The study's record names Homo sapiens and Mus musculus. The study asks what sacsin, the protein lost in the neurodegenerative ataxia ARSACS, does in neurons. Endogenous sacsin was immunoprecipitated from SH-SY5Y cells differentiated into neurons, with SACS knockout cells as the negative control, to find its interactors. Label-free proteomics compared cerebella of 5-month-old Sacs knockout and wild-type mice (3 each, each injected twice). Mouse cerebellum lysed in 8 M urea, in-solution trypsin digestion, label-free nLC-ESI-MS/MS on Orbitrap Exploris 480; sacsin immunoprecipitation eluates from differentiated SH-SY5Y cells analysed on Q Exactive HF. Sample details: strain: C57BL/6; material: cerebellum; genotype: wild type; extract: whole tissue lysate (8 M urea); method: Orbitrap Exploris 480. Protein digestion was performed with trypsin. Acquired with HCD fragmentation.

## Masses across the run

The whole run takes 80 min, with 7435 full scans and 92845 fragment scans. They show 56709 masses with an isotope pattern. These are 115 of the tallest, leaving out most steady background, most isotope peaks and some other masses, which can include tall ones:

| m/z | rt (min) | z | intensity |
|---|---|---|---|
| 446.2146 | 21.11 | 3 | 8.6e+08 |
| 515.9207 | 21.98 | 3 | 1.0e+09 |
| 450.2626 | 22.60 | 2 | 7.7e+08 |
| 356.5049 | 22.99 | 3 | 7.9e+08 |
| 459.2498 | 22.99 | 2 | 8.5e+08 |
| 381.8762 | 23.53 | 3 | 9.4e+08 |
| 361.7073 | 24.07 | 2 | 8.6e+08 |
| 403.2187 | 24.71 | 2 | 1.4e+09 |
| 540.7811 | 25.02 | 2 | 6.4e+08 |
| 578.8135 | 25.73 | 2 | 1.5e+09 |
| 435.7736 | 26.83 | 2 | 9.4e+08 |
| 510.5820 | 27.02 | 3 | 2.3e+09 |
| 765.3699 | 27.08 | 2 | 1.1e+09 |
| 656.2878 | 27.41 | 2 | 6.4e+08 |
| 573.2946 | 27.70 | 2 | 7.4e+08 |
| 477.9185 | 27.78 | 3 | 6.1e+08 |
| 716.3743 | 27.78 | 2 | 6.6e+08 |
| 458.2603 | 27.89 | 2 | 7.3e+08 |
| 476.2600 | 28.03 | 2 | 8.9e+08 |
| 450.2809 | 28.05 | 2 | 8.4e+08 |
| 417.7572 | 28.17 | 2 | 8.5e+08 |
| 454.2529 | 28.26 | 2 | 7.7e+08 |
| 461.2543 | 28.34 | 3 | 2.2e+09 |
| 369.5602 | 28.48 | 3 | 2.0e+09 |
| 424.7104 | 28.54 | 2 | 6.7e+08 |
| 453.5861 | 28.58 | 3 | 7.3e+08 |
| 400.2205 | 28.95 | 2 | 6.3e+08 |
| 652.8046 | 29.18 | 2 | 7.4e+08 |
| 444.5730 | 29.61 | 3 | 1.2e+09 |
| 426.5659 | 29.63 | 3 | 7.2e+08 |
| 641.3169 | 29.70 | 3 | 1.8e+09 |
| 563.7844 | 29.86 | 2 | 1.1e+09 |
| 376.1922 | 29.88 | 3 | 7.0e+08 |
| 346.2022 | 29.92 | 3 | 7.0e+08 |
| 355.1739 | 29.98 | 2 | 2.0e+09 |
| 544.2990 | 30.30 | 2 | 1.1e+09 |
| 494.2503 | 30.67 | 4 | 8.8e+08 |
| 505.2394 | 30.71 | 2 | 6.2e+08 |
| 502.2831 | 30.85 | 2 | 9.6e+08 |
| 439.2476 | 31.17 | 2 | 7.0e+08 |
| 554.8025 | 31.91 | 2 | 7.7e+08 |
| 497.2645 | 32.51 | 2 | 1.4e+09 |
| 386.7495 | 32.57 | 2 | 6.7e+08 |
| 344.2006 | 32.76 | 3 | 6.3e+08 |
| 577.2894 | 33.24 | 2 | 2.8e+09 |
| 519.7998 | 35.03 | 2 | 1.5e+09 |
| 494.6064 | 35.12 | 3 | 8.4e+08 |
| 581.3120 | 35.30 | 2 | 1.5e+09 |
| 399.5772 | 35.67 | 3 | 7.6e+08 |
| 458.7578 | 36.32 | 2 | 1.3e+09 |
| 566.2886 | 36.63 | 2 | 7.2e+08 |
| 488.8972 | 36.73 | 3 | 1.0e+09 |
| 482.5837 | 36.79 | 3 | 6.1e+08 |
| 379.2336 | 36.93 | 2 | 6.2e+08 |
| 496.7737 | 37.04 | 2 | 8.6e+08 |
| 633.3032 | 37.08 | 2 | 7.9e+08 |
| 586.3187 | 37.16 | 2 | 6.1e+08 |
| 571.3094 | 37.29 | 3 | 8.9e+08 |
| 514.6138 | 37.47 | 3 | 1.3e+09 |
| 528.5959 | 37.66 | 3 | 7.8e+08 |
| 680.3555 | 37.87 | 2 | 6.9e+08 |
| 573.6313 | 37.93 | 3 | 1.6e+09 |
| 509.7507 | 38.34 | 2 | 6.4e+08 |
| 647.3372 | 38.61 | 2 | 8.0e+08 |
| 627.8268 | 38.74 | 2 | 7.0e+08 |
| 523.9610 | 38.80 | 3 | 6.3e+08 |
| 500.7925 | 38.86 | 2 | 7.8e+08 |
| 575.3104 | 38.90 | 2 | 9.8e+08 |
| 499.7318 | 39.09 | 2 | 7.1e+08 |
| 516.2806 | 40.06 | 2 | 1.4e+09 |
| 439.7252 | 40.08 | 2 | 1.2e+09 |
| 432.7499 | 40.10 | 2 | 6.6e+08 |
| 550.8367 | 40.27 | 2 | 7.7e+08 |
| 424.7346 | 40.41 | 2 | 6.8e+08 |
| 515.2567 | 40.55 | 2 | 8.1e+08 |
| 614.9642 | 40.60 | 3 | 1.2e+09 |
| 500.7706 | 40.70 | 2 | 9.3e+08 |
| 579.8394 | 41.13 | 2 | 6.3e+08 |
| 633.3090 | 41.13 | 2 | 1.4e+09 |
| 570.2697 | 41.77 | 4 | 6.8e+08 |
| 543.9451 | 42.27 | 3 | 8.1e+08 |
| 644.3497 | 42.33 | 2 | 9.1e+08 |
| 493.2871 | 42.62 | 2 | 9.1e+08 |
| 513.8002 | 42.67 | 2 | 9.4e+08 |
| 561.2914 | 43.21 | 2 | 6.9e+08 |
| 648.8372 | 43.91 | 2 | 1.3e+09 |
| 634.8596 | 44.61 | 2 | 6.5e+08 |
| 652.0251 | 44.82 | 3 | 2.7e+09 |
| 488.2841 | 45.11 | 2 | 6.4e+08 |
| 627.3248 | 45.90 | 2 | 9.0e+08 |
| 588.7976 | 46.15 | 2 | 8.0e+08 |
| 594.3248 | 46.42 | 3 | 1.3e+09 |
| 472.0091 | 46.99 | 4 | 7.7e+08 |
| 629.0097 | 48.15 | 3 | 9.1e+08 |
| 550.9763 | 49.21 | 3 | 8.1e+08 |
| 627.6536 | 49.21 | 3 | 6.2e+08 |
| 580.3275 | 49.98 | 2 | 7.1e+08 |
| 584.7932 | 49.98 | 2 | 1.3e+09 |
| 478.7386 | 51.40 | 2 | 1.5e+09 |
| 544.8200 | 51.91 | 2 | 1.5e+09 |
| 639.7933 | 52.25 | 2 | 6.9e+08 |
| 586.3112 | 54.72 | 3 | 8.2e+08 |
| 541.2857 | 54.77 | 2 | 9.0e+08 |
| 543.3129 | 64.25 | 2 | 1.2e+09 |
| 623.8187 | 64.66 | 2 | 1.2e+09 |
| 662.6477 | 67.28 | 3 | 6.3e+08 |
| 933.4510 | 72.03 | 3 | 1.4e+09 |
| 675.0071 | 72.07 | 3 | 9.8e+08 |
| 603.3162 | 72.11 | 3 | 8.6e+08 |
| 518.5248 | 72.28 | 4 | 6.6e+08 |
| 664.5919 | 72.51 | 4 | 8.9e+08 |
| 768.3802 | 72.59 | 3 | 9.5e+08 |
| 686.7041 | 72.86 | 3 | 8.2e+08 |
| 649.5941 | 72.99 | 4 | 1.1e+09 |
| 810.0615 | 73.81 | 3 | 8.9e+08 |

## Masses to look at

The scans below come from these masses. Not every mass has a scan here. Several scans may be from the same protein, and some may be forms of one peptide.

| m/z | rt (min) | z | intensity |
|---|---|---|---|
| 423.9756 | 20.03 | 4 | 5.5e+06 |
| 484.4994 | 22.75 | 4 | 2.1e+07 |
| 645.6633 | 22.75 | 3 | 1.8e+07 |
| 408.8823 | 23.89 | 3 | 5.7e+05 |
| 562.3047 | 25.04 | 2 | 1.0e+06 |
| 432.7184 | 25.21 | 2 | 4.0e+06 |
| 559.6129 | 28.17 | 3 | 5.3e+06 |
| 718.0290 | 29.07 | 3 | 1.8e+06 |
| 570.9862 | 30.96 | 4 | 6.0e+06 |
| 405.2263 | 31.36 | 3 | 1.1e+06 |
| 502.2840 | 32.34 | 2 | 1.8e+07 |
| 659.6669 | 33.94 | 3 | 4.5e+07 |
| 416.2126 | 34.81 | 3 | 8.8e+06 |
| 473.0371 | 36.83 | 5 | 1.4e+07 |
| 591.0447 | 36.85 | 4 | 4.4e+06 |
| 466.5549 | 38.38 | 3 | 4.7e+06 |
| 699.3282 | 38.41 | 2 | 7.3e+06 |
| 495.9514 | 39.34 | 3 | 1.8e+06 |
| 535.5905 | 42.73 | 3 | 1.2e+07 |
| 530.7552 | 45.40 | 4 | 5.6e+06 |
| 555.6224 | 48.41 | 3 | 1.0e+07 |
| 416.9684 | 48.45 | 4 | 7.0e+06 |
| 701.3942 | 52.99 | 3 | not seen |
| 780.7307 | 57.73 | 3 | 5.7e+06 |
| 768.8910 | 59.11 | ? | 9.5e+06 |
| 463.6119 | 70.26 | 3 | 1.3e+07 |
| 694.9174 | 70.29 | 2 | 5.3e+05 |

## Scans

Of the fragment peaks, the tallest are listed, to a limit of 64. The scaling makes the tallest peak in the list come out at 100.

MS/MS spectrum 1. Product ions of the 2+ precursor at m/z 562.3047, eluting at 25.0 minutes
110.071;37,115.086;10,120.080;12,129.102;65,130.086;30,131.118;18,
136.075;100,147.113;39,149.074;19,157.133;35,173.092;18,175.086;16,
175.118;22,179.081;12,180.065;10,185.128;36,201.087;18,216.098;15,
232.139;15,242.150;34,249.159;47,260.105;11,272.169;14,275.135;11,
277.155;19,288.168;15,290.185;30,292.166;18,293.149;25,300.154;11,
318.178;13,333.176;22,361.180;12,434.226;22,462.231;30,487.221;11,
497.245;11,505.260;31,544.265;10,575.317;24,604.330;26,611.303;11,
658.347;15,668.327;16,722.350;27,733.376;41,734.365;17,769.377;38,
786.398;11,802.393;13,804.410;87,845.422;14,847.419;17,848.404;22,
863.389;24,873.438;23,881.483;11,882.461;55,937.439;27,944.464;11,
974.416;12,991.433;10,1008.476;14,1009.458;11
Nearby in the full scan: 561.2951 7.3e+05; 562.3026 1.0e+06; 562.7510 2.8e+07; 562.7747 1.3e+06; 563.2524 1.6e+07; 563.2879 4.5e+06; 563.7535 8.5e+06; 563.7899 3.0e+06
Best candidate: LQLTGHAMPR (99%)
Matched peaks:
| m/z | ion |
|---|---|
| 110.071 | imm H |
| 175.118 | y1 |
| 242.150 | b2 |
| 272.169 | y2 |
| 497.245 | y9-NH3 2+ |
| 611.303 | y5 |
| 668.327 | y6 |
| 769.377 | y7 |
| 882.461 | y8 |

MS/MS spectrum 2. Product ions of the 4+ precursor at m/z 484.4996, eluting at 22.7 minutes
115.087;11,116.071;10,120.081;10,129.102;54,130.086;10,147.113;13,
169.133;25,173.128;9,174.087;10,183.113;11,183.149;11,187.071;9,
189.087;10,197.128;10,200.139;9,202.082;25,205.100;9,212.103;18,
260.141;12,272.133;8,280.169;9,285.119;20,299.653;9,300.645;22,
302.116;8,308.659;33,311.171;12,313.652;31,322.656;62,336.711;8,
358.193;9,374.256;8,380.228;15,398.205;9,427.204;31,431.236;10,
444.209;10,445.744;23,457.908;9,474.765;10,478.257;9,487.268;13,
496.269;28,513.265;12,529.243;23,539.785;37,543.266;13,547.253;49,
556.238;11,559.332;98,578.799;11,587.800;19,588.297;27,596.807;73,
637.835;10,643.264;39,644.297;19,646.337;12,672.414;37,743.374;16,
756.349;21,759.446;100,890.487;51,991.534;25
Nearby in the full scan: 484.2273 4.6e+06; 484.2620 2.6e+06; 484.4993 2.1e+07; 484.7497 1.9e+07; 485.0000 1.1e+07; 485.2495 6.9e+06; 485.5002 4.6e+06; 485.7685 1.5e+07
Best candidate: MKGETPVNSTMSIGQARK (99%)
Matched peaks:
| m/z | ion |
|---|---|
| 129.102 | y1-H2O |
| 130.086 | y1-NH3 |
| 147.113 | y1 |
| 169.133 | int. PV-CO |
| 174.087 | int. NS-CO |
| 187.071 | int. GE |
| 189.087 | int. ST |
| 197.128 | int. PV |
| 202.082 | int. NS |
| 260.141 | b2 |
| 280.169 | y5 2+ |
| 311.171 | int. PVN |
| 313.652 | b6-H2O 2+ |
| 322.656 | b6 2+ |
| 336.711 | y6 2+ |
| 374.256 | y3 |
| 380.228 | y7 2+ |
| 398.205 | y11 3+ |
| 431.236 | y12 3+ |
| 445.744 | y8 2+ |
| 487.268 | y9-H2O 2+ |
| 496.269 | y9 2+ |
| 529.243 | b5-H2O |
| 539.785 | y10 2+ |
| 547.253 | b5 |
| 559.332 | y5 |
| 587.800 | y11-H2O 2+ |
| 588.297 | y11-NH3 2+ |
| 596.807 | y11 2+ |
| 637.835 | y12-NH3 2+ |
| 644.297 | b6 |
| 646.337 | y12 2+ |
| 672.414 | y6 |
| 743.374 | b7 |
| 759.446 | y7 |
| 890.487 | y8 |
| 991.534 | y9 |

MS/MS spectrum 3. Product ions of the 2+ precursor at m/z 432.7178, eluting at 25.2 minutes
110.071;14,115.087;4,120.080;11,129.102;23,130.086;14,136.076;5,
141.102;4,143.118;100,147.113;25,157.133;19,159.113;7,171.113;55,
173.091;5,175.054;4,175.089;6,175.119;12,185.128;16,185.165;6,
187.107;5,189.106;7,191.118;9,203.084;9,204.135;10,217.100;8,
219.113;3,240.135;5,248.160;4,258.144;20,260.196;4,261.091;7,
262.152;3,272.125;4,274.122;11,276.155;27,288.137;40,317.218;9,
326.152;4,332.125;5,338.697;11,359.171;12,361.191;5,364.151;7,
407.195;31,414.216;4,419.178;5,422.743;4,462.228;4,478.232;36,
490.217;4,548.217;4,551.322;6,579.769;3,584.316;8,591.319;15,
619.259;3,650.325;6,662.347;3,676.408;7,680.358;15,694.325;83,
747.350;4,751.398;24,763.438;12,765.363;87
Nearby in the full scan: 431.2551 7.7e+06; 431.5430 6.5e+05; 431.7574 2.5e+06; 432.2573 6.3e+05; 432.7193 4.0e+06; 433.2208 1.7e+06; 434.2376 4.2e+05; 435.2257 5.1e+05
Best candidate: VACIAMEK (99%)
Matched peaks:
| m/z | ion |
|---|---|
| 129.102 | y1-H2O |
| 130.086 | y1-NH3 |
| 143.118 | a2 |
| 147.113 | y1 |
| 157.133 | int. IA-CO |
| 171.113 | b2 |
| 175.054 | int. AC |
| 175.089 | int. AM-CO |
| 185.128 | int. IA |
| 189.106 | int. CI-CO |
| 203.084 | int. AM |
| 217.100 | int. CI |
| 258.144 | y2-H2O |
| 261.091 | int. ME |
| 274.122 | b3 |
| 276.155 | y2 |
| 288.137 | int. ACI |
| 332.125 | int. AME |
| 407.195 | y3 |
| 419.178 | int. CIAM |
| 478.232 | y4 |
| 591.319 | y5 |
| 694.325 | y6 |
| 747.350 | y7-H2O |
| 765.363 | y7 |

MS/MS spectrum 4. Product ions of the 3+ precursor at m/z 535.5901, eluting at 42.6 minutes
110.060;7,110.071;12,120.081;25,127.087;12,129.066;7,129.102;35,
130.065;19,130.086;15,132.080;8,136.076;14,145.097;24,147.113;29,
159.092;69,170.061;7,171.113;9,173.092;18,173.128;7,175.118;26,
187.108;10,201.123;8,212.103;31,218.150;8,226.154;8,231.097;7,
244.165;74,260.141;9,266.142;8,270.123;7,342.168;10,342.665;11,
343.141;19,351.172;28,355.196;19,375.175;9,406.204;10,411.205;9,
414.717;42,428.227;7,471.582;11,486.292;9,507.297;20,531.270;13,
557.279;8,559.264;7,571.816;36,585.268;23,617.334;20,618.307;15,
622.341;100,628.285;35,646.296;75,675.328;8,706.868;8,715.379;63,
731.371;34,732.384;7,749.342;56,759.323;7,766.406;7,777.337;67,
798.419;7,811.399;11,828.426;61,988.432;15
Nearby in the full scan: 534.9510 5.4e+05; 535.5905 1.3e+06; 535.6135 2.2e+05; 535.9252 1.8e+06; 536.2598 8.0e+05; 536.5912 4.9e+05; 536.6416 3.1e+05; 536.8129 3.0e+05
Best candidate: MDRGVSMPNMLEPK (99%)
Matched peaks:
| m/z | ion |
|---|---|
| 129.102 | y1-H2O |
| 130.086 | y1-NH3 |
| 147.113 | y1 |
| 187.108 | y3 2+ |
| 226.154 | y2-H2O |
| 244.165 | y2 |
| 343.141 | int. MPN |
| 355.196 | y3-H2O |
| 406.204 | y7-NH3 2+ |
| 414.717 | y7 2+ |
| 428.227 | int. DRGV |
| 486.292 | y4 |
| 531.270 | a5 |
| 559.264 | b5 |
| 585.268 | int. PNMLE |
| 617.334 | y5 |
| 628.285 | b6-H2O |
| 646.296 | b6 |
| 731.371 | y6 |
| 749.342 | a7 |
| 759.323 | b7-H2O |
| 777.337 | b7 |
| 811.399 | y7-NH3 |
| 828.426 | y7 |
| 988.432 | b9 |

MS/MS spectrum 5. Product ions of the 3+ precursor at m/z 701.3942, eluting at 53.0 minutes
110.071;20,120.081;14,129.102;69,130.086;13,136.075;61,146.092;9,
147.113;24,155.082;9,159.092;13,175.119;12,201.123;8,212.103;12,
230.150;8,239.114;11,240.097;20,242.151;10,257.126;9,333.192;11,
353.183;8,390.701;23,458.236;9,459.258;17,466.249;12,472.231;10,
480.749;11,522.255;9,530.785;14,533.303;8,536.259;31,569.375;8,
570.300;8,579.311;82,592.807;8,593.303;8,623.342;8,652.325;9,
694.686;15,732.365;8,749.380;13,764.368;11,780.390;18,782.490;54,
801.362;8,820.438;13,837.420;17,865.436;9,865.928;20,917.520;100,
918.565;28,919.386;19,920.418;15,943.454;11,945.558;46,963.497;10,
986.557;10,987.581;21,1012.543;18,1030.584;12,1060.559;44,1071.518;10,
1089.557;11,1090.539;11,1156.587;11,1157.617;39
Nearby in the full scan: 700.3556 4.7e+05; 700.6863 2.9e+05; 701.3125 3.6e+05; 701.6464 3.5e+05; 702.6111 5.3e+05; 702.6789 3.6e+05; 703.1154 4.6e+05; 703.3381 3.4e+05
Best candidate: RVLVTVNYPPTITDVTSAR (99%)
Matched peaks:
| m/z | ion |
|---|---|
| 120.081 | b2-NH3 2+ |
| 136.075 | imm Y |
| 175.119 | y1 |
| 333.192 | y3 |
| 530.785 | y10 2+ |
| 533.303 | y5 |
| 569.375 | b5 |
| 570.300 | y11-H2O 2+ |
| 579.311 | y11 2+ |
| 652.325 | y12-NH3 2+ |
| 749.380 | y7 |
| 782.490 | b7 |
| 945.558 | b8 |
| 963.497 | y9 |
| 1060.559 | y10 |
| 1157.617 | y11 |

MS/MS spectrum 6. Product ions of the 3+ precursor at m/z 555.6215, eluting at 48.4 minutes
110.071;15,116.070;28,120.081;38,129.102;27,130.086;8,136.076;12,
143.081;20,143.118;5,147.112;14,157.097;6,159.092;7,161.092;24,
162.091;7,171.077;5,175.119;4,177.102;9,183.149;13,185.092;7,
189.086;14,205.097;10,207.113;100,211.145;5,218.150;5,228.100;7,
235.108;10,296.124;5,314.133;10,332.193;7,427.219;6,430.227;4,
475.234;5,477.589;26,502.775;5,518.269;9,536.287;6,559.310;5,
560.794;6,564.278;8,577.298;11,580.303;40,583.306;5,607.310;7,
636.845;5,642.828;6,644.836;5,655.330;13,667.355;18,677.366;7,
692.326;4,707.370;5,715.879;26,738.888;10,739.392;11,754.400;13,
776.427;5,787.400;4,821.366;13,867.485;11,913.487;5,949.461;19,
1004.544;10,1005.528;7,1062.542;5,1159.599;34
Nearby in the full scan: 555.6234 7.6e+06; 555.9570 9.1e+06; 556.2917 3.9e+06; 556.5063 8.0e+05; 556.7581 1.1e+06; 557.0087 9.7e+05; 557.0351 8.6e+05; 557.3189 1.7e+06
Best candidate: SFPSELHLVHWNAK (99%)
Matched peaks:
| m/z | ion |
|---|---|
| 110.071 | imm H |
| 120.081 | imm F |
| 129.102 | y1-H2O |
| 130.086 | y1-NH3 |
| 147.112 | y1 |
| 159.092 | imm W |
| 207.113 | a2 |
| 218.150 | y2 |
| 235.108 | b2 |
| 296.124 | int. PSE-H2O |
| 314.133 | int. PSE |
| 332.193 | y3 |
| 427.219 | int. PSEL |
| 477.589 | y12 3+ |
| 502.775 | y8 2+ |
| 518.269 | y4 |
| 559.310 | y9 2+ |
| 564.278 | int. PSELH |
| 655.330 | y5 |
| 667.355 | y11 2+ |
| 677.366 | int. PSELHL |
| 707.370 | y12-NH3 2+ |
| 715.879 | y12 2+ |
| 754.400 | y6 |
| 867.485 | y7 |
| 1004.544 | y8 |
Probably mixed in: STGFIPIKEDFGPEK, charge 3, m/z 555.62; its peaks: b2 189.086, y4 430.227, y5 577.298, y6 692.326, y7 821.366, y8 949.461, y9 1062.542, y10 1159.599

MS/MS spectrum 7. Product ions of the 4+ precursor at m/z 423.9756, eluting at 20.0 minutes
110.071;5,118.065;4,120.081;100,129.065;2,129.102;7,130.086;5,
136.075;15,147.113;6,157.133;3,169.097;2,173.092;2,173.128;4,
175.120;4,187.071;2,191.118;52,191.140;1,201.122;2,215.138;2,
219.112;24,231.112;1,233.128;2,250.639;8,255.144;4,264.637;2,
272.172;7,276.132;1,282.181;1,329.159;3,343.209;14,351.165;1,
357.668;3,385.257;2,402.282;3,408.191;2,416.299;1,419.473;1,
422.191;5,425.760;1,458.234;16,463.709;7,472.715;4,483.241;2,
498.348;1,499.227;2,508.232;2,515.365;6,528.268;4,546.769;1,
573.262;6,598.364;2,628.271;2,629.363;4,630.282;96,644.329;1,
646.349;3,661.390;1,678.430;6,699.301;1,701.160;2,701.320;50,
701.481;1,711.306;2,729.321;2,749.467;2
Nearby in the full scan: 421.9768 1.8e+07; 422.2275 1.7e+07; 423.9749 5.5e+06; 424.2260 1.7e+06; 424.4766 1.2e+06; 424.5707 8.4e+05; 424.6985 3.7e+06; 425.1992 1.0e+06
Best candidate: FRSHEGETAYIRVK (99%)
Matched peaks:
| m/z | ion |
|---|---|
| 110.071 | imm H |
| 120.081 | imm F |
| 129.102 | y1-H2O |
| 130.086 | y1-NH3 |
| 136.075 | imm Y |
| 147.113 | y1 |
| 264.637 | b4 2+ |
| 329.159 | b5 2+ |
| 357.668 | b6 2+ |
| 385.257 | y3-NH3 |
| 402.282 | y3 |
| 419.473 | p-H2O 4+ |
| 422.191 | b7 2+ |
| 425.760 | y7 2+ |
| 463.709 | b8-H2O 2+ |
| 472.715 | b8 2+ |
| 483.241 | b12 3+ |
| 499.227 | b9-H2O 2+ |
| 508.232 | b9 2+ |
| 515.365 | y4 |
| 528.268 | b4 |
| 678.430 | y5 |
| 749.467 | y6 |

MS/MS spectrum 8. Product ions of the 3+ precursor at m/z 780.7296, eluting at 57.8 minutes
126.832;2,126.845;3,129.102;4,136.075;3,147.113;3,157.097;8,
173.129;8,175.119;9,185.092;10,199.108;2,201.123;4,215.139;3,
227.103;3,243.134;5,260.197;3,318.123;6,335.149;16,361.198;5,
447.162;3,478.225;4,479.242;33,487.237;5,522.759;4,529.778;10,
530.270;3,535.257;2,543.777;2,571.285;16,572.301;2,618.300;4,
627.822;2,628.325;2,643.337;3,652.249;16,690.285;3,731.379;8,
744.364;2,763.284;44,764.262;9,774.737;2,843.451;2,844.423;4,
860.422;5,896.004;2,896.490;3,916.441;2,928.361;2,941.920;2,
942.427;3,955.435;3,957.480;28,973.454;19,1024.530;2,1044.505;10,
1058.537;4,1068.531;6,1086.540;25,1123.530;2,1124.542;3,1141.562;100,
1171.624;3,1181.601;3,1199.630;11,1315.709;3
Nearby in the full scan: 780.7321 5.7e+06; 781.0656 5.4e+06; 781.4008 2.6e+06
Best candidate: LENSKN(deam)GTAGLIPSPELQEWR (90%)
Matched peaks:
| m/z | ion |
|---|---|
| 157.097 | int. PS-CO |
| 175.119 | y1 |
| 185.092 | int. PS |
| 199.108 | int. PE-CO |
| 215.139 | a2 |
| 227.103 | int. PE |
| 243.134 | b2 |
| 361.198 | y2 |
| 478.225 | b10-H2O 2+ |
| 479.242 | y7 2+ |
| 487.237 | b10 2+ |
| 522.759 | y8 2+ |
| 535.257 | b11-NH3 2+ |
| 543.777 | b11 2+ |
| 571.285 | y9 2+ |
| 572.301 | b5 |
| 618.300 | y4 |
| 627.822 | y10 2+ |
| 628.325 | y10 2+ 13C |
| 731.379 | y5 |
| 744.364 | b7 |
| 774.737 | p-H2O 3+ |
| 860.422 | y6 |
| 916.441 | b9 |
| 955.435 | b10-H2O |
| 957.480 | y7 |
| 973.454 | b10 |
| 1044.505 | y8 |
| 1068.531 | b11-H2O |
| 1086.540 | b11 |
| 1124.542 | y9-NH3 |
| 1141.562 | y9 |
| 1171.624 | a12 |
| 1181.601 | b12-H2O |
| 1199.630 | b12 |

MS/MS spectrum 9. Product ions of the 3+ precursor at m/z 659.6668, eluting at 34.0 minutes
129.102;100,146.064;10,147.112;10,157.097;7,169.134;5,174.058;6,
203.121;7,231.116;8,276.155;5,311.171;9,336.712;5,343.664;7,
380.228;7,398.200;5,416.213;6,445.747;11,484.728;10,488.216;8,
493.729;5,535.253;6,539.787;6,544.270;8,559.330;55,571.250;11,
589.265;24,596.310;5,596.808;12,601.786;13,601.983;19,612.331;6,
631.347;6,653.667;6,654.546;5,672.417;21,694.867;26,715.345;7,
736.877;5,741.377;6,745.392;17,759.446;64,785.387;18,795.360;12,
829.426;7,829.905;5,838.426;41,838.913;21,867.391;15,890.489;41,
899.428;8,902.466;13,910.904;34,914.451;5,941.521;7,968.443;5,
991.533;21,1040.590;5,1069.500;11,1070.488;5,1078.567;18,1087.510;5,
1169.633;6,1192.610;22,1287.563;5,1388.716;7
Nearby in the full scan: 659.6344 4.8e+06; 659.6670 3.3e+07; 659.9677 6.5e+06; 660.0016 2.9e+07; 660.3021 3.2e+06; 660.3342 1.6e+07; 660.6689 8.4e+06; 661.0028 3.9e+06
Relative to scan 2, this peptide measures about 42.01 Da heavier. The peaks in common include that scan's y6 2+, y7, y7 2+, y8, y8 2+, y9, y10 2+ and y11 2+. Moved by the same mass, divided by the ion's charge: scan 2's b5 to 589.265, b6 2+ to 343.664, b7 to 785.387.
Best candidate: (ac)-MKGETPVNSTMSIGQARK (99%)
Matched peaks:
| m/z | ion |
|---|---|
| 129.102 | y1-H2O |
| 146.064 | a1 |
| 147.112 | y1 |
| 174.058 | b1 |
| 311.171 | int. PVN |
| 336.712 | y6 2+ |
| 343.664 | b6 2+ |
| 380.228 | y7 2+ |
| 398.200 | int. PVNS |
| 416.213 | int. KGET |
| 445.747 | y8 2+ |
| 484.728 | b9-H2O 2+ |
| 488.216 | b4 |
| 493.729 | b9 2+ |
| 535.253 | b10-H2O 2+ |
| 539.787 | y10 2+ |
| 559.330 | y5 |
| 571.250 | b5-H2O |
| 589.265 | b5 |
| 596.808 | y11 2+ |
| 601.983 | y17 3+ |
| 653.667 | p-H2O 3+ |
| 672.417 | y6 |
| 694.867 | y13 2+ |
| 736.877 | y14-NH3 2+ |
| 745.392 | y14 2+ |
| 759.446 | y7 |
| 785.387 | b7 |
| 829.426 | y16-H2O 2+ |
| 829.905 | y16-NH3 2+ |
| 838.426 | y16 2+ |
| 890.489 | y8 |
| 899.428 | b8 |
| 902.466 | y17 2+ |
| 968.443 | b9-H2O |
| 991.533 | y9 |
| 1069.500 | b10-H2O |
| 1070.488 | b10-NH3 |
| 1078.567 | y10 |
| 1087.510 | b10 |
| 1192.610 | y11 |
| 1287.563 | b12-H2O |

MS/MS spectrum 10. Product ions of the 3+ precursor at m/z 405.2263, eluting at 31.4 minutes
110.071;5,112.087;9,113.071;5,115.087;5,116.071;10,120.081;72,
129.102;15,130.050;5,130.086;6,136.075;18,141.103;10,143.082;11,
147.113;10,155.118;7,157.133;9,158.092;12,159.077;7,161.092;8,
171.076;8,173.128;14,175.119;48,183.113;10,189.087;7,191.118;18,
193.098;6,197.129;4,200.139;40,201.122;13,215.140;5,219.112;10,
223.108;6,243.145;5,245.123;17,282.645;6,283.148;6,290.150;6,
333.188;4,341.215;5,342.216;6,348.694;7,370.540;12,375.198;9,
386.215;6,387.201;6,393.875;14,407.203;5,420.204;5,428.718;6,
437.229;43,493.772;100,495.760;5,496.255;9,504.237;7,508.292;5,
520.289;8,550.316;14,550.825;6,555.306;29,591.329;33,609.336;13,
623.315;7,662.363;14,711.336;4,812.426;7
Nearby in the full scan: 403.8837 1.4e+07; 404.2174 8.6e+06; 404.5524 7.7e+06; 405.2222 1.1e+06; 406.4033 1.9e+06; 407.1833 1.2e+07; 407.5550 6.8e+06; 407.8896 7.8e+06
Best candidate: NLLNRVEAER (99%)
Matched peaks:
| m/z | ion |
|---|---|
| 112.087 | imm R-NH3 |
| 158.092 | y1-NH3 |
| 175.119 | y1 |
| 200.139 | a2 |
| 341.215 | b3 |
| 375.198 | y3 |
| 428.718 | y7-NH3 2+ |
| 437.229 | y7 2+ |
| 493.772 | y8 2+ |
| 504.237 | y4 |
| 520.289 | b9 2+ |
| 550.316 | y9 2+ |

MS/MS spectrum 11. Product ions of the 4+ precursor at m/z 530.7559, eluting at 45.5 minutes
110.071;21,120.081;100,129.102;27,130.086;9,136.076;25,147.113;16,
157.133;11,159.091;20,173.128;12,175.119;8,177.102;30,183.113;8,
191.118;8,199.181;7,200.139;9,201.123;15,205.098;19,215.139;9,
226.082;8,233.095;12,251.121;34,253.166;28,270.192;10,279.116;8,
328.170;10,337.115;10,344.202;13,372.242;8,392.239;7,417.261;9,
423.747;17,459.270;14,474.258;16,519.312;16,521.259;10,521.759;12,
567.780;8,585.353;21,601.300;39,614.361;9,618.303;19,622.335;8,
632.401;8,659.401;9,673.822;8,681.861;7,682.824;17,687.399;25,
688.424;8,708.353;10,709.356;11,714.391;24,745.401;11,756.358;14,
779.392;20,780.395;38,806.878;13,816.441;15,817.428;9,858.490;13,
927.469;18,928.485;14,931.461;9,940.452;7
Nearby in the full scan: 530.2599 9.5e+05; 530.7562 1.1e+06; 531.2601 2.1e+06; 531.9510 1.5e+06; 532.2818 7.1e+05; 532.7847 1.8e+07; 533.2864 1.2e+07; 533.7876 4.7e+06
Best candidate: GFGFVTFETSSDADRAREK (90%)
Matched peaks:
| m/z | ion |
|---|---|
| 120.081 | imm F |
| 129.102 | y1-H2O |
| 130.086 | y1-NH3 |
| 147.113 | y1 |
| 177.102 | a2 |
| 205.098 | b2 |
| 567.780 | y10 2+ |
| 618.303 | y11 2+ |
| 659.401 | y5 |
| 673.822 | y12-H2O 2+ |
| 682.824 | y12 2+ |
| 756.358 | b7 |
| 806.878 | y14 2+ |

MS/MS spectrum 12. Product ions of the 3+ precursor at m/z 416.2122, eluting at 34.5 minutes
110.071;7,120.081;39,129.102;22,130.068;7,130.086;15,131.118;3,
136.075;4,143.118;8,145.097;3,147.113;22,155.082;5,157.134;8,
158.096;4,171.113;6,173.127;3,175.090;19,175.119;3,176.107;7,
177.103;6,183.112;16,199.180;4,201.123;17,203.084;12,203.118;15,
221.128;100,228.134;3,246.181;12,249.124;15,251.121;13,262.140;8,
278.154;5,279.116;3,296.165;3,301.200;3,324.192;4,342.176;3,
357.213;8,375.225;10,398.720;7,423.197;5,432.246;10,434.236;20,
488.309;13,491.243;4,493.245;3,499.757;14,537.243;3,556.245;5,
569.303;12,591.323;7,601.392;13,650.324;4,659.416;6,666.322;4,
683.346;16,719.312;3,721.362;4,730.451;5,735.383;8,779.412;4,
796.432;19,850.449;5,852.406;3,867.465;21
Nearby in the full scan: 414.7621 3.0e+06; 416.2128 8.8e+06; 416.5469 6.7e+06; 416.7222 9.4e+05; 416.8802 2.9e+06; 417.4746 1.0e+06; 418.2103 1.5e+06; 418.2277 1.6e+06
Best candidate: TFMALNHGLDK (99%)
Matched peaks:
| m/z | ion |
|---|---|
| 110.071 | imm H |
| 120.081 | imm F |
| 129.102 | y1-H2O |
| 130.086 | y1-NH3 |
| 143.118 | int. GL-CO |
| 147.113 | y1 |
| 171.113 | int. GL |
| 175.090 | int. MA-CO |
| 203.084 | int. MA |
| 221.128 | a2 |
| 228.134 | int. LN |
| 249.124 | b2 |
| 251.121 | int. FM-CO |
| 262.140 | y2 |
| 279.116 | int. FM |
| 342.176 | y6 2+ |
| 357.213 | y3-H2O |
| 375.225 | y3 |
| 398.720 | y7 2+ |
| 423.197 | int. HGLD |
| 432.246 | y4 |
| 434.236 | y8 2+ |
| 491.243 | y9-NH3 2+ |
| 493.245 | b9 2+ |
| 499.757 | y9 2+ |
| 569.303 | y5 |
| 666.322 | y6-NH3 |
| 683.346 | y6 |
| 779.412 | y7-NH3 |
| 796.432 | y7 |
| 850.449 | y8-NH3 |
| 867.465 | y8 |

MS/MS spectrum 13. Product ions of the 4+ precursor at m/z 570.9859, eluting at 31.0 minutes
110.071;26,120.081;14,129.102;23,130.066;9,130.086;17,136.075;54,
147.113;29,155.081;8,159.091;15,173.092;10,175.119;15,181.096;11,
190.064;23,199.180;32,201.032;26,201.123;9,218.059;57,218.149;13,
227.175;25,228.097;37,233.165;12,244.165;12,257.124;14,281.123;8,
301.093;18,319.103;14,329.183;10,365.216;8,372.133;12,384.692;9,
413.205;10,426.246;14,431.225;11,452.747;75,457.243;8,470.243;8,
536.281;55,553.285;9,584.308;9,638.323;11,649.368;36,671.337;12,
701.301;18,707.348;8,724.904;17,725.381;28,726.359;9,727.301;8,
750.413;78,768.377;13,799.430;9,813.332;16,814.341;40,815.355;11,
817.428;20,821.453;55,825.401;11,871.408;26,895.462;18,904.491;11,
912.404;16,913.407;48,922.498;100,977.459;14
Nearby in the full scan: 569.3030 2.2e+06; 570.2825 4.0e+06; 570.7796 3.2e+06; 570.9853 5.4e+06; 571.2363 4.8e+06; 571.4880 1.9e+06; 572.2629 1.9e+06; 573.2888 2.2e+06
Best candidate: (ac)-TGHHC(cam)WGYGQDDGPSNWHK (90%)
Matched peaks:
| m/z | ion |
|---|---|
| 110.071 | imm H |
| 129.102 | y1-H2O |
| 130.086 | y1-NH3 |
| 136.075 | imm Y |
| 147.113 | y1 |
| 159.091 | imm W |
| 173.092 | a2 |
| 384.692 | y6 2+ |
| 413.205 | y7 2+ |
| 470.243 | y3 |
| 671.337 | y5 |
| 768.377 | y6 |
| 825.401 | y7 |

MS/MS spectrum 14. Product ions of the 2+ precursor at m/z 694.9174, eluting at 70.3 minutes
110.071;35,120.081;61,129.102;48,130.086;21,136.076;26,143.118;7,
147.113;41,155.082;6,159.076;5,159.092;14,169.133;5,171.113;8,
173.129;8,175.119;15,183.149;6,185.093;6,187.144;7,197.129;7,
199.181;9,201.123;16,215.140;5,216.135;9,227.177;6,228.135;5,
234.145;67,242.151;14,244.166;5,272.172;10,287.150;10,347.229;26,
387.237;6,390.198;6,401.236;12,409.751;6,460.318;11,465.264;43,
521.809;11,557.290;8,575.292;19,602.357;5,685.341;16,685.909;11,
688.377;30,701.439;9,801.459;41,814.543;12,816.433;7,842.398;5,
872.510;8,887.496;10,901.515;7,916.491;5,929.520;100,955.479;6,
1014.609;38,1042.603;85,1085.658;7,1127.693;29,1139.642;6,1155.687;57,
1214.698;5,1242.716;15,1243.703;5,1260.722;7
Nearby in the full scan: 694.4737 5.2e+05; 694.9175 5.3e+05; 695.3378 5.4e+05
Best candidate: FRVGDIIQIISK (99%)
Matched peaks:
| m/z | ion |
|---|---|
| 120.081 | imm F |
| 129.102 | y1-H2O |
| 130.086 | y1-NH3 |
| 147.113 | y1 |
| 173.129 | int. IS-CO |
| 199.181 | int. II-CO |
| 201.123 | int. IS |
| 216.135 | y2-H2O |
| 227.177 | int. II |
| 234.145 | y2 |
| 242.151 | int. IQ |
| 287.150 | b2-NH3 |
| 347.229 | y3 |
| 401.236 | b7 2+ |
| 460.318 | y4 |
| 465.264 | b8 2+ |
| 521.809 | b9 2+ |
| 557.290 | b5-H2O |
| 575.292 | b5 |
| 685.909 | p-H2O 2+ |
| 688.377 | b6 |
| 801.459 | b7 |
| 814.543 | y7 |
| 929.520 | b8 |
| 1014.609 | a9 |
| 1042.603 | b9 |
| 1085.658 | y10 |
| 1127.693 | a10 |
| 1155.687 | b10 |
| 1242.716 | b11 |

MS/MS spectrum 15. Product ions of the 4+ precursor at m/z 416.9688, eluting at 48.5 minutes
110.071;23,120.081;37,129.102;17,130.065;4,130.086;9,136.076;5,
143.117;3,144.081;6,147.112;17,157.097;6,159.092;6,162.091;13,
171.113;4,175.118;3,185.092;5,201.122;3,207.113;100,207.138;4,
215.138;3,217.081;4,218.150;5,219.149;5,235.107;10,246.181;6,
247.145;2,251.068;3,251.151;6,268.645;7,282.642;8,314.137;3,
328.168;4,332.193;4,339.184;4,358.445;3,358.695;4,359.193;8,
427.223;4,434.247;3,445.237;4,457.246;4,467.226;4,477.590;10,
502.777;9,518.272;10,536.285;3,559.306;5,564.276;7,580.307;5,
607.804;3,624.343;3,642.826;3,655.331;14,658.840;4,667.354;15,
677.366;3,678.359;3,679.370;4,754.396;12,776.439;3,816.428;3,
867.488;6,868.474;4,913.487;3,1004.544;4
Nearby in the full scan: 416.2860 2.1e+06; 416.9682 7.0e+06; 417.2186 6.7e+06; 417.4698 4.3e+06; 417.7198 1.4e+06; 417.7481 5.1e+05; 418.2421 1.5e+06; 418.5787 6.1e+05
Same neutral mass as scan 6, in a different charge state and at about the same time. The peaks in common include that scan's y4, y5, y6, y7, y8, y8 2+, y11 2+ and y12 3+.
Best candidate: SFPSELHLVHWNAK (99%)
Matched peaks:
| m/z | ion |
|---|---|
| 110.071 | imm H |
| 120.081 | imm F |
| 129.102 | y1-H2O |
| 130.086 | y1-NH3 |
| 147.112 | y1 |
| 157.097 | int. PS-CO |
| 159.092 | imm W |
| 185.092 | int. PS |
| 201.122 | y2-NH3 |
| 207.113 | a2 |
| 217.081 | int. SE |
| 218.150 | y2 |
| 235.107 | b2 |
| 251.151 | int. LH |
| 314.137 | int. PSE |
| 328.168 | y5 2+ |
| 332.193 | y3 |
| 358.445 | y12 4+ |
| 358.695 | y12 4+ 13C |
| 434.247 | y7 2+ |
| 445.237 | y11 3+ |
| 467.226 | int. SELH |
| 477.590 | y12 3+ |
| 502.777 | y8 2+ |
| 518.272 | y4 |
| 564.276 | int. PSELH |
| 655.331 | y5 |
| 658.840 | y11-NH3 2+ |
| 667.354 | y11 2+ |
| 677.366 | int. PSELHL |
| 754.396 | y6 |
| 867.488 | y7 |
| 1004.544 | y8 |

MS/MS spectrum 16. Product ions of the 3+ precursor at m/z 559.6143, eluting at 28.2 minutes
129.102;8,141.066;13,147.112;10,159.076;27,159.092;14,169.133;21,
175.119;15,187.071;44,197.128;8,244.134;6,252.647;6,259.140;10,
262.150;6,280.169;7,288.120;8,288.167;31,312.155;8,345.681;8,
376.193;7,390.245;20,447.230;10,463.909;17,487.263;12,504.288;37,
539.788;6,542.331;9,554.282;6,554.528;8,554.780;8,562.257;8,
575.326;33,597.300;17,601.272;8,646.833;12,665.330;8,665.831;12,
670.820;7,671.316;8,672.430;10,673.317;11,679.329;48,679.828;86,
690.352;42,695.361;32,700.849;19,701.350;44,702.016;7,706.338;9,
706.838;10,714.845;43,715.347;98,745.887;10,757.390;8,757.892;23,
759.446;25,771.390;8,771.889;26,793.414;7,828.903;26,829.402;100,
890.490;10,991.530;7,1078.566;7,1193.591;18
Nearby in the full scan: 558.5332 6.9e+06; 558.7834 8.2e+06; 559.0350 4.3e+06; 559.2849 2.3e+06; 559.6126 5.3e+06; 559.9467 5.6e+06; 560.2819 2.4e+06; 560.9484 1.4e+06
Relative to scan 2, the neutral mass is about 258.15 Da lighter. Recurring here: that scan's y1, y5 2+, y7, y8, y9 and y10 2+.
Best candidate: GETPVN(deam)STMSIGQARK (99%)
Matched peaks:
| m/z | ion |
|---|---|
| 129.102 | y1-H2O |
| 147.112 | y1 |
| 159.076 | a2 |
| 187.071 | b2 |
| 280.169 | y5 2+ |
| 288.120 | b3 |
| 312.155 | int. PVN(deam) |
| 463.909 | y13 3+ |
| 487.263 | y9-H2O 2+ |
| 539.788 | y10 2+ |
| 597.300 | y11 2+ |
| 646.833 | y12 2+ |
| 695.361 | y13 2+ |
| 745.887 | y14 2+ |
| 759.446 | y7 |
| 890.490 | y8 |
| 991.530 | y9 |
| 1078.566 | y10 |
| 1193.591 | y11 |

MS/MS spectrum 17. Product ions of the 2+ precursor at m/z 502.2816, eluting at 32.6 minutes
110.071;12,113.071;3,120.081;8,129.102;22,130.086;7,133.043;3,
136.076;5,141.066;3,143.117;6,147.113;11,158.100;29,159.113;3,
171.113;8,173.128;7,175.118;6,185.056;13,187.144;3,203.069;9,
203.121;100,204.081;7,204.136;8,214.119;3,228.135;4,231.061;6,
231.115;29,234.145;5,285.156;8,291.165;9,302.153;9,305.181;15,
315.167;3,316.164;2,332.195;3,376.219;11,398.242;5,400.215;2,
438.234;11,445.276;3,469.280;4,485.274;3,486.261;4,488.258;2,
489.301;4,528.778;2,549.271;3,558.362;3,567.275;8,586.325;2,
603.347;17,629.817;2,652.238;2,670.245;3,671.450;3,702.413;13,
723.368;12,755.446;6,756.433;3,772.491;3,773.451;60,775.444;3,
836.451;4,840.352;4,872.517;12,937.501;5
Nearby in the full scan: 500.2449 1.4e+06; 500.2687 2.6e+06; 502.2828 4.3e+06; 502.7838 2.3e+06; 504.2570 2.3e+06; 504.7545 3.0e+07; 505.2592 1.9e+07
Best candidate: MVAVNLATGK (99%)
Matched peaks:
| m/z | ion |
|---|---|
| 129.102 | y1-H2O |
| 130.086 | y1-NH3 |
| 143.117 | int. VA-CO |
| 147.113 | y1 |
| 171.113 | int. VA |
| 203.121 | a2 |
| 204.136 | y2 |
| 214.119 | int. VN |
| 228.135 | int. NL |
| 231.115 | b2 |
| 285.156 | int. AVN |
| 302.153 | b3 |
| 305.181 | y3 |
| 376.219 | y4 |
| 398.242 | int. AVNL |
| 489.301 | y5 |
| 586.325 | y6-NH3 |
| 603.347 | y6 |
| 702.413 | y7 |
| 755.446 | y8-H2O |
| 773.451 | y8 |
| 872.517 | y9 |

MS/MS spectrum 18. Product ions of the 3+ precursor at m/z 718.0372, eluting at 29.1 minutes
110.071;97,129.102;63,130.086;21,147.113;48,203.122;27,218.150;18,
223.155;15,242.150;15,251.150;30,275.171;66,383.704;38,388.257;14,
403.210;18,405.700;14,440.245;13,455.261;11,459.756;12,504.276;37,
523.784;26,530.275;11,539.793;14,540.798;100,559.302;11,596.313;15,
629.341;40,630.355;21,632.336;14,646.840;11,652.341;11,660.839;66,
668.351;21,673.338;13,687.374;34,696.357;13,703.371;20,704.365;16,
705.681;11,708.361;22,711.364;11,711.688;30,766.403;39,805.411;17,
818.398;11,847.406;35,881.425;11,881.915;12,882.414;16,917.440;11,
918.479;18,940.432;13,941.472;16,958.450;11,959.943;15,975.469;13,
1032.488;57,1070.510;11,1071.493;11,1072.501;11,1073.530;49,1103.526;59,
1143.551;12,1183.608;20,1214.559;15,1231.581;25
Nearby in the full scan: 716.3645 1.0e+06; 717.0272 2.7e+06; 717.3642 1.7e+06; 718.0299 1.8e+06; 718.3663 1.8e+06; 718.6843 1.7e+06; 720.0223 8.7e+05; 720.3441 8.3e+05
Best candidate: MREIVHIQIGQC(cam)GNQIGAK (90%)
Matched peaks:
| m/z | ion |
|---|---|
| 110.071 | imm H |
| 129.102 | y1-H2O |
| 130.086 | y1-NH3 |
| 147.113 | y1 |
| 218.150 | y2 |
| 242.150 | int. IGA |
| 275.171 | y3 |
| 383.704 | b6 2+ |
| 388.257 | y4 |
| 440.245 | b7 2+ |
| 504.276 | b8 2+ |
| 530.275 | b4 |
| 629.341 | b5 |
| 630.355 | y6 |
| 687.374 | y7 |
| 766.403 | b6 |
| 847.406 | y8 |
| 958.450 | y9-NH3 |
| 975.469 | y9 |
| 1032.488 | y10 |

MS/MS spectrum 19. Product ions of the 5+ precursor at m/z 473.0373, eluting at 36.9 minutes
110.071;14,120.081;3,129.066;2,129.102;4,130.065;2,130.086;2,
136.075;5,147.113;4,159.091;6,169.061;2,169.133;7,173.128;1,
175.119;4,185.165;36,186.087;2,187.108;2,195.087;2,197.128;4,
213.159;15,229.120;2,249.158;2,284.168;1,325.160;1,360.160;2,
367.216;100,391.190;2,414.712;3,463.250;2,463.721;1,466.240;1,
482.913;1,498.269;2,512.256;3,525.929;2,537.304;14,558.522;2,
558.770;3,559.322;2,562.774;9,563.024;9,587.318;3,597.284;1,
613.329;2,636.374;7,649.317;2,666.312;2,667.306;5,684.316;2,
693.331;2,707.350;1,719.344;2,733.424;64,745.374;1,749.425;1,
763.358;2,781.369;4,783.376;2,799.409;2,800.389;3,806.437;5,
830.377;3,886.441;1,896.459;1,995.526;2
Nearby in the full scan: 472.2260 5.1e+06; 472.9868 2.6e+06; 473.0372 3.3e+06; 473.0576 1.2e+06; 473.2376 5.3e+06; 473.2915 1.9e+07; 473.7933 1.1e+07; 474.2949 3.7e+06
Best candidate: LSRDQWEDRIQVWHAEHR (90%)
Matched peaks:
| m/z | ion |
|---|---|
| 110.071 | imm H |
| 159.091 | imm W |
| 173.128 | a2 |
| 175.119 | y1 |
| 325.160 | y5 2+ |
| 482.913 | y11 3+ |
| 512.256 | y4 |
| 525.929 | y12 3+ |
| 649.317 | y5 |
Probably mixed in: VLSRPNAQELPSMYQR, charge 4, m/z 473.00; its peaks: b2 213.159, y3 466.240, y4 597.284, y5 684.316, b9 995.526

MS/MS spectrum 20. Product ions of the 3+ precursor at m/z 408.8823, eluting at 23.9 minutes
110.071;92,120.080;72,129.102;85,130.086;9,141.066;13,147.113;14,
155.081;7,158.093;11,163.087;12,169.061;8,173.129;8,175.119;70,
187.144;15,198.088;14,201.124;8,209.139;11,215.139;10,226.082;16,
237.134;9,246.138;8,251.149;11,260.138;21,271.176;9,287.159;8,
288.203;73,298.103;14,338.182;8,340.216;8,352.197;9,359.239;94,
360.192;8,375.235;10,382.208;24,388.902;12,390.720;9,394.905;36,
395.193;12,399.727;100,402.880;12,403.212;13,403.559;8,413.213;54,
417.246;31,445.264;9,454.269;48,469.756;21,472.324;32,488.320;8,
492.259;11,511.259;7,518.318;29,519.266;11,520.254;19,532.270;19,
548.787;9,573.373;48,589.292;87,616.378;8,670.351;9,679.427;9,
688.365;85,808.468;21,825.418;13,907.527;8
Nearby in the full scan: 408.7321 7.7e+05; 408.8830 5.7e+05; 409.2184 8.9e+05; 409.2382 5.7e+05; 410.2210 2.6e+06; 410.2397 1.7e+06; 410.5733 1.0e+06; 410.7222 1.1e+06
Best candidate: QGTLHVGDEIR (99%)
Matched peaks:
| m/z | ion |
|---|---|
| 110.071 | imm H |
| 158.093 | a2 |
| 169.061 | b2-NH3 |
| 175.119 | y1 |
| 187.144 | int. TL-CO |
| 209.139 | int. HV-CO |
| 215.139 | int. TL |
| 237.134 | int. HV |
| 251.149 | int. LH |
| 260.138 | b5-H2O 2+ |
| 271.176 | y2-NH3 |
| 288.203 | y2 |
| 338.182 | b7-H2O 2+ |
| 352.197 | int. TLH |
| 382.208 | b4-H2O |
| 402.880 | p-H2O 3+ |
| 403.212 | p-H2O 3+ 13C |
| 413.213 | y7 2+ |
| 417.246 | y3 |
| 469.756 | y8 2+ |
| 519.266 | b5-H2O |
| 520.254 | b5-NH3 |
| 532.270 | y4 |
| 548.787 | y10 2+ |
| 589.292 | y5 |
| 670.351 | y6-H2O |
| 688.365 | y6 |
| 825.418 | y7 |

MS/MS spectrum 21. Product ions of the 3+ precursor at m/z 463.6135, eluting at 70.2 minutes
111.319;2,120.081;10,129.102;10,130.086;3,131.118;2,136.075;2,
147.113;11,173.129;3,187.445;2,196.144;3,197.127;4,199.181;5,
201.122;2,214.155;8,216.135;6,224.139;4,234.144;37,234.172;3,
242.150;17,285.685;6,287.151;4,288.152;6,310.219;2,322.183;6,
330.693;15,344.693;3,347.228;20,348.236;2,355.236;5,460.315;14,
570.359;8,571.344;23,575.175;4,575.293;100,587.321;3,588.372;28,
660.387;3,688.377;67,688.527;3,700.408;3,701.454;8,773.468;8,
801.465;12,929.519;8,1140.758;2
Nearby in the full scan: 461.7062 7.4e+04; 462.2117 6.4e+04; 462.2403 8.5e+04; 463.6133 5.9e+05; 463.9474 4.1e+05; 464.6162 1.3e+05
Same neutral mass as scan 14, at another charge and at about the same time. Shared peaks include scan 14's b5, b6, b7, b8, y1, y2, y3 and y4.
Best candidate: FRVGDIIQIISK (99%)
Matched peaks:
| m/z | ion |
|---|---|
| 120.081 | imm F |
| 129.102 | y1-H2O |
| 130.086 | y1-NH3 |
| 147.113 | y1 |
| 173.129 | int. IS-CO |
| 201.122 | int. IS |
| 214.155 | int. IQ-CO |
| 216.135 | y2-H2O |
| 234.144 | y2 |
| 242.150 | int. IQ |
| 285.685 | y5-H2O 2+ |
| 287.151 | b2-NH3 |
| 288.152 | b5 2+ |
| 344.693 | b6 2+ |
| 347.228 | y3 |
| 355.236 | int. IIQ |
| 460.315 | y4 |
| 570.359 | y5-H2O |
| 571.344 | y5-NH3 |
| 575.293 | b5 |
| 588.372 | y5 |
| 660.387 | a6 |
| 688.377 | b6 |
| 701.454 | y6 |
| 773.468 | a7 |
| 801.465 | b7 |
| 929.519 | b8 |

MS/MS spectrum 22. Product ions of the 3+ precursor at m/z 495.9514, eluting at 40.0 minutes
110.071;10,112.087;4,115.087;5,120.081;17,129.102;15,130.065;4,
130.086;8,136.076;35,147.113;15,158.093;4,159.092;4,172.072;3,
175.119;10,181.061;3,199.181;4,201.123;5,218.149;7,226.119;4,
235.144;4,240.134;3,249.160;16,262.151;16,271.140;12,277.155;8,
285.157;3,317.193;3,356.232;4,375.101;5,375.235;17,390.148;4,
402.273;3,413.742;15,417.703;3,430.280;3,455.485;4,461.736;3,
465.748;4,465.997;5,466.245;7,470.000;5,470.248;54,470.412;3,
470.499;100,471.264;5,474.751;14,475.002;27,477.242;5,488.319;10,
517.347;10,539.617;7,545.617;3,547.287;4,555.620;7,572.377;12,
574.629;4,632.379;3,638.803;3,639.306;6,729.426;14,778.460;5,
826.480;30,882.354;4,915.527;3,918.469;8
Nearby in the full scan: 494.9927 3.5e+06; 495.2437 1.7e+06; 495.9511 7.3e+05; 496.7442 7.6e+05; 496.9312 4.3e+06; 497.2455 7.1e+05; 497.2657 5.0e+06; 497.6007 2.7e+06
Best candidate: IYVGNLPPDIRTK (99%)
Matched peaks:
| m/z | ion |
|---|---|
| 112.087 | imm R-NH3 |
| 129.102 | y1-H2O |
| 130.086 | y1-NH3 |
| 136.076 | imm Y |
| 147.113 | y1 |
| 249.160 | a2 |
| 271.140 | int. VGN |
| 277.155 | b2 |
| 285.157 | int. GNL |
| 413.742 | y7 2+ |
| 517.347 | y4 |
| 547.287 | b5 |
| 632.379 | y5 |
| 729.426 | y6 |
| 826.480 | y7 |

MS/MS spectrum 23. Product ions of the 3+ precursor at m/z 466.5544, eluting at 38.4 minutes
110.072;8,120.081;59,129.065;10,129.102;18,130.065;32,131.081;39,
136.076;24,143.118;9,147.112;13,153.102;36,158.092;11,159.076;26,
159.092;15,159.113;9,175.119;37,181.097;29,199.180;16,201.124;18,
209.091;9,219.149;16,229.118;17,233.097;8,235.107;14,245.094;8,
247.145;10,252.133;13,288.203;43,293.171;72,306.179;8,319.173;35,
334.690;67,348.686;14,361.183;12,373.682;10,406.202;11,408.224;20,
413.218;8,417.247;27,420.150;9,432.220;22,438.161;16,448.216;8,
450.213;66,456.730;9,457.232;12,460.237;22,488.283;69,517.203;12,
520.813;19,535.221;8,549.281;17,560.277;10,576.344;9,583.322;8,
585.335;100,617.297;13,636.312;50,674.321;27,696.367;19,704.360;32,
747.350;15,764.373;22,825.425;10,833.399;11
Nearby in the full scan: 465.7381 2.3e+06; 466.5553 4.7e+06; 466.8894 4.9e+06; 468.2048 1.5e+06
Best candidate: SAMTSGVQSVMGSR (99%)
Matched peaks:
| m/z | ion |
|---|---|
| 131.081 | a2 |
| 158.092 | y1-NH3 |
| 159.076 | b2 |
| 175.119 | y1 |
| 319.173 | y3 |
| 373.682 | y7-H2O 2+ |
| 432.220 | y8 2+ |
| 450.213 | y4 |
| 517.203 | b6-H2O |
| 535.221 | b6 |
| 549.281 | y5 |
| 636.312 | y6 |
| 747.350 | y7-NH3 |
| 764.373 | y7 |

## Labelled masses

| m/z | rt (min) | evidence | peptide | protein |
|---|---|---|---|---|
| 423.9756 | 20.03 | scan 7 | FRSHEGETAYIRVK | Srsf1 |
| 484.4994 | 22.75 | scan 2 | MKGETPVNSTMSIGQARK | Gng3 |
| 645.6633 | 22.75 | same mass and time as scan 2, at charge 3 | MKGETPVNSTMSIGQARK | Gng3 |
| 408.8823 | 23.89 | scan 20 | QGTLHVGDEIR | Cask |
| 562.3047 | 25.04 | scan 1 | LQLTGHAMPR | Stim1 |
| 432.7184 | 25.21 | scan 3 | VACIAMEK | Cask |
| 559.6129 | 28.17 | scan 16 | GETPVN(deam)STMSIGQARK | Gng3 |
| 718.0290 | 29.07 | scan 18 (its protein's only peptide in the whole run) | MREIVHIQIGQC(cam)GNQIGAK | Tubb1 (rests on one peptide) |
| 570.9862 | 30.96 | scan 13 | (ac)-TGHHC(cam)WGYGQDDGPSNWHK | Ca7 |
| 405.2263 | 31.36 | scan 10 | NLLNRVEAER | Evi5l |
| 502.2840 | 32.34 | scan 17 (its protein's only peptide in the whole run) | MVAVNLATGK | RBM6 (rests on one peptide) |
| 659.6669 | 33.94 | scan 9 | (ac)-MKGETPVNSTMSIGQARK | Gng3 |
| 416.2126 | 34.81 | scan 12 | TFMALNHGLDK | Stim1 |
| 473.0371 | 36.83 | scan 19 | LSRDQWEDRIQVWHAEHR | Ezr |
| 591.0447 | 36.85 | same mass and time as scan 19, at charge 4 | LSRDQWEDRIQVWHAEHR | Ezr |
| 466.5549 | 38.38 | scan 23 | SAMTSGVQSVMGSR | Plin3 |
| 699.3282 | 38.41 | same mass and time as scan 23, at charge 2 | SAMTSGVQSVMGSR | Plin3 |
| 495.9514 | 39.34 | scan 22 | IYVGNLPPDIRTK | Srsf1 |
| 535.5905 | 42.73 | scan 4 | MDRGVSMPNMLEPK | Ablim1 |
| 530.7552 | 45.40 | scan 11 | GFGFVTFETSSDADRAREK | Rbfox3 |
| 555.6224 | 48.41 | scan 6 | SFPSELHLVHWNAK | Ca7 |
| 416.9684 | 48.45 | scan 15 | SFPSELHLVHWNAK | Ca7 |
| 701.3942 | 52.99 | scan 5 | RVLVTVNYPPTITDVTSAR | Iglon5 |
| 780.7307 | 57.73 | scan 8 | LENSKN(deam)GTAGLIPSPELQEWR | Cask |
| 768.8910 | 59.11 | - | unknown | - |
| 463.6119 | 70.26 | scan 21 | FRVGDIIQIISK | Cask |
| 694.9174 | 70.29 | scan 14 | FRVGDIIQIISK | Cask |

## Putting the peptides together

- Scans 1 and 12: 2 peptides of Stromal interaction molecule 1 (Stim1, P70302). These scans cover residues 157-166 and 582-592 of its 685 residues.
- Scans 2, 9 and 16: 2 peptides of Guanine nucleotide-binding protein G(I)/G(S)/G(O) subunit gamma-3 (Gng3, P63216). These scans cover residues 1-18 of its 75 residues.
- Scans 3, 8, 14, 20 and 21: 4 peptides of Peripheral plasma membrane protein CASK (Cask, O70589). These scans cover residues 527-537, 640-651 and 661-689 of its 926 residues.
- Scans 6, 13 and 15: 2 peptides of Carbonic anhydrase 7 (Ca7, Q9ERQ8). These scans cover residues 2-20 and 115-128 of its 264 residues.
- Scans 7 and 22: 2 peptides of Serine/arginine-rich splicing factor 1 (Srsf1, Q6PDM2). These scans cover residues 18-30 and 180-193 of its 248 residues.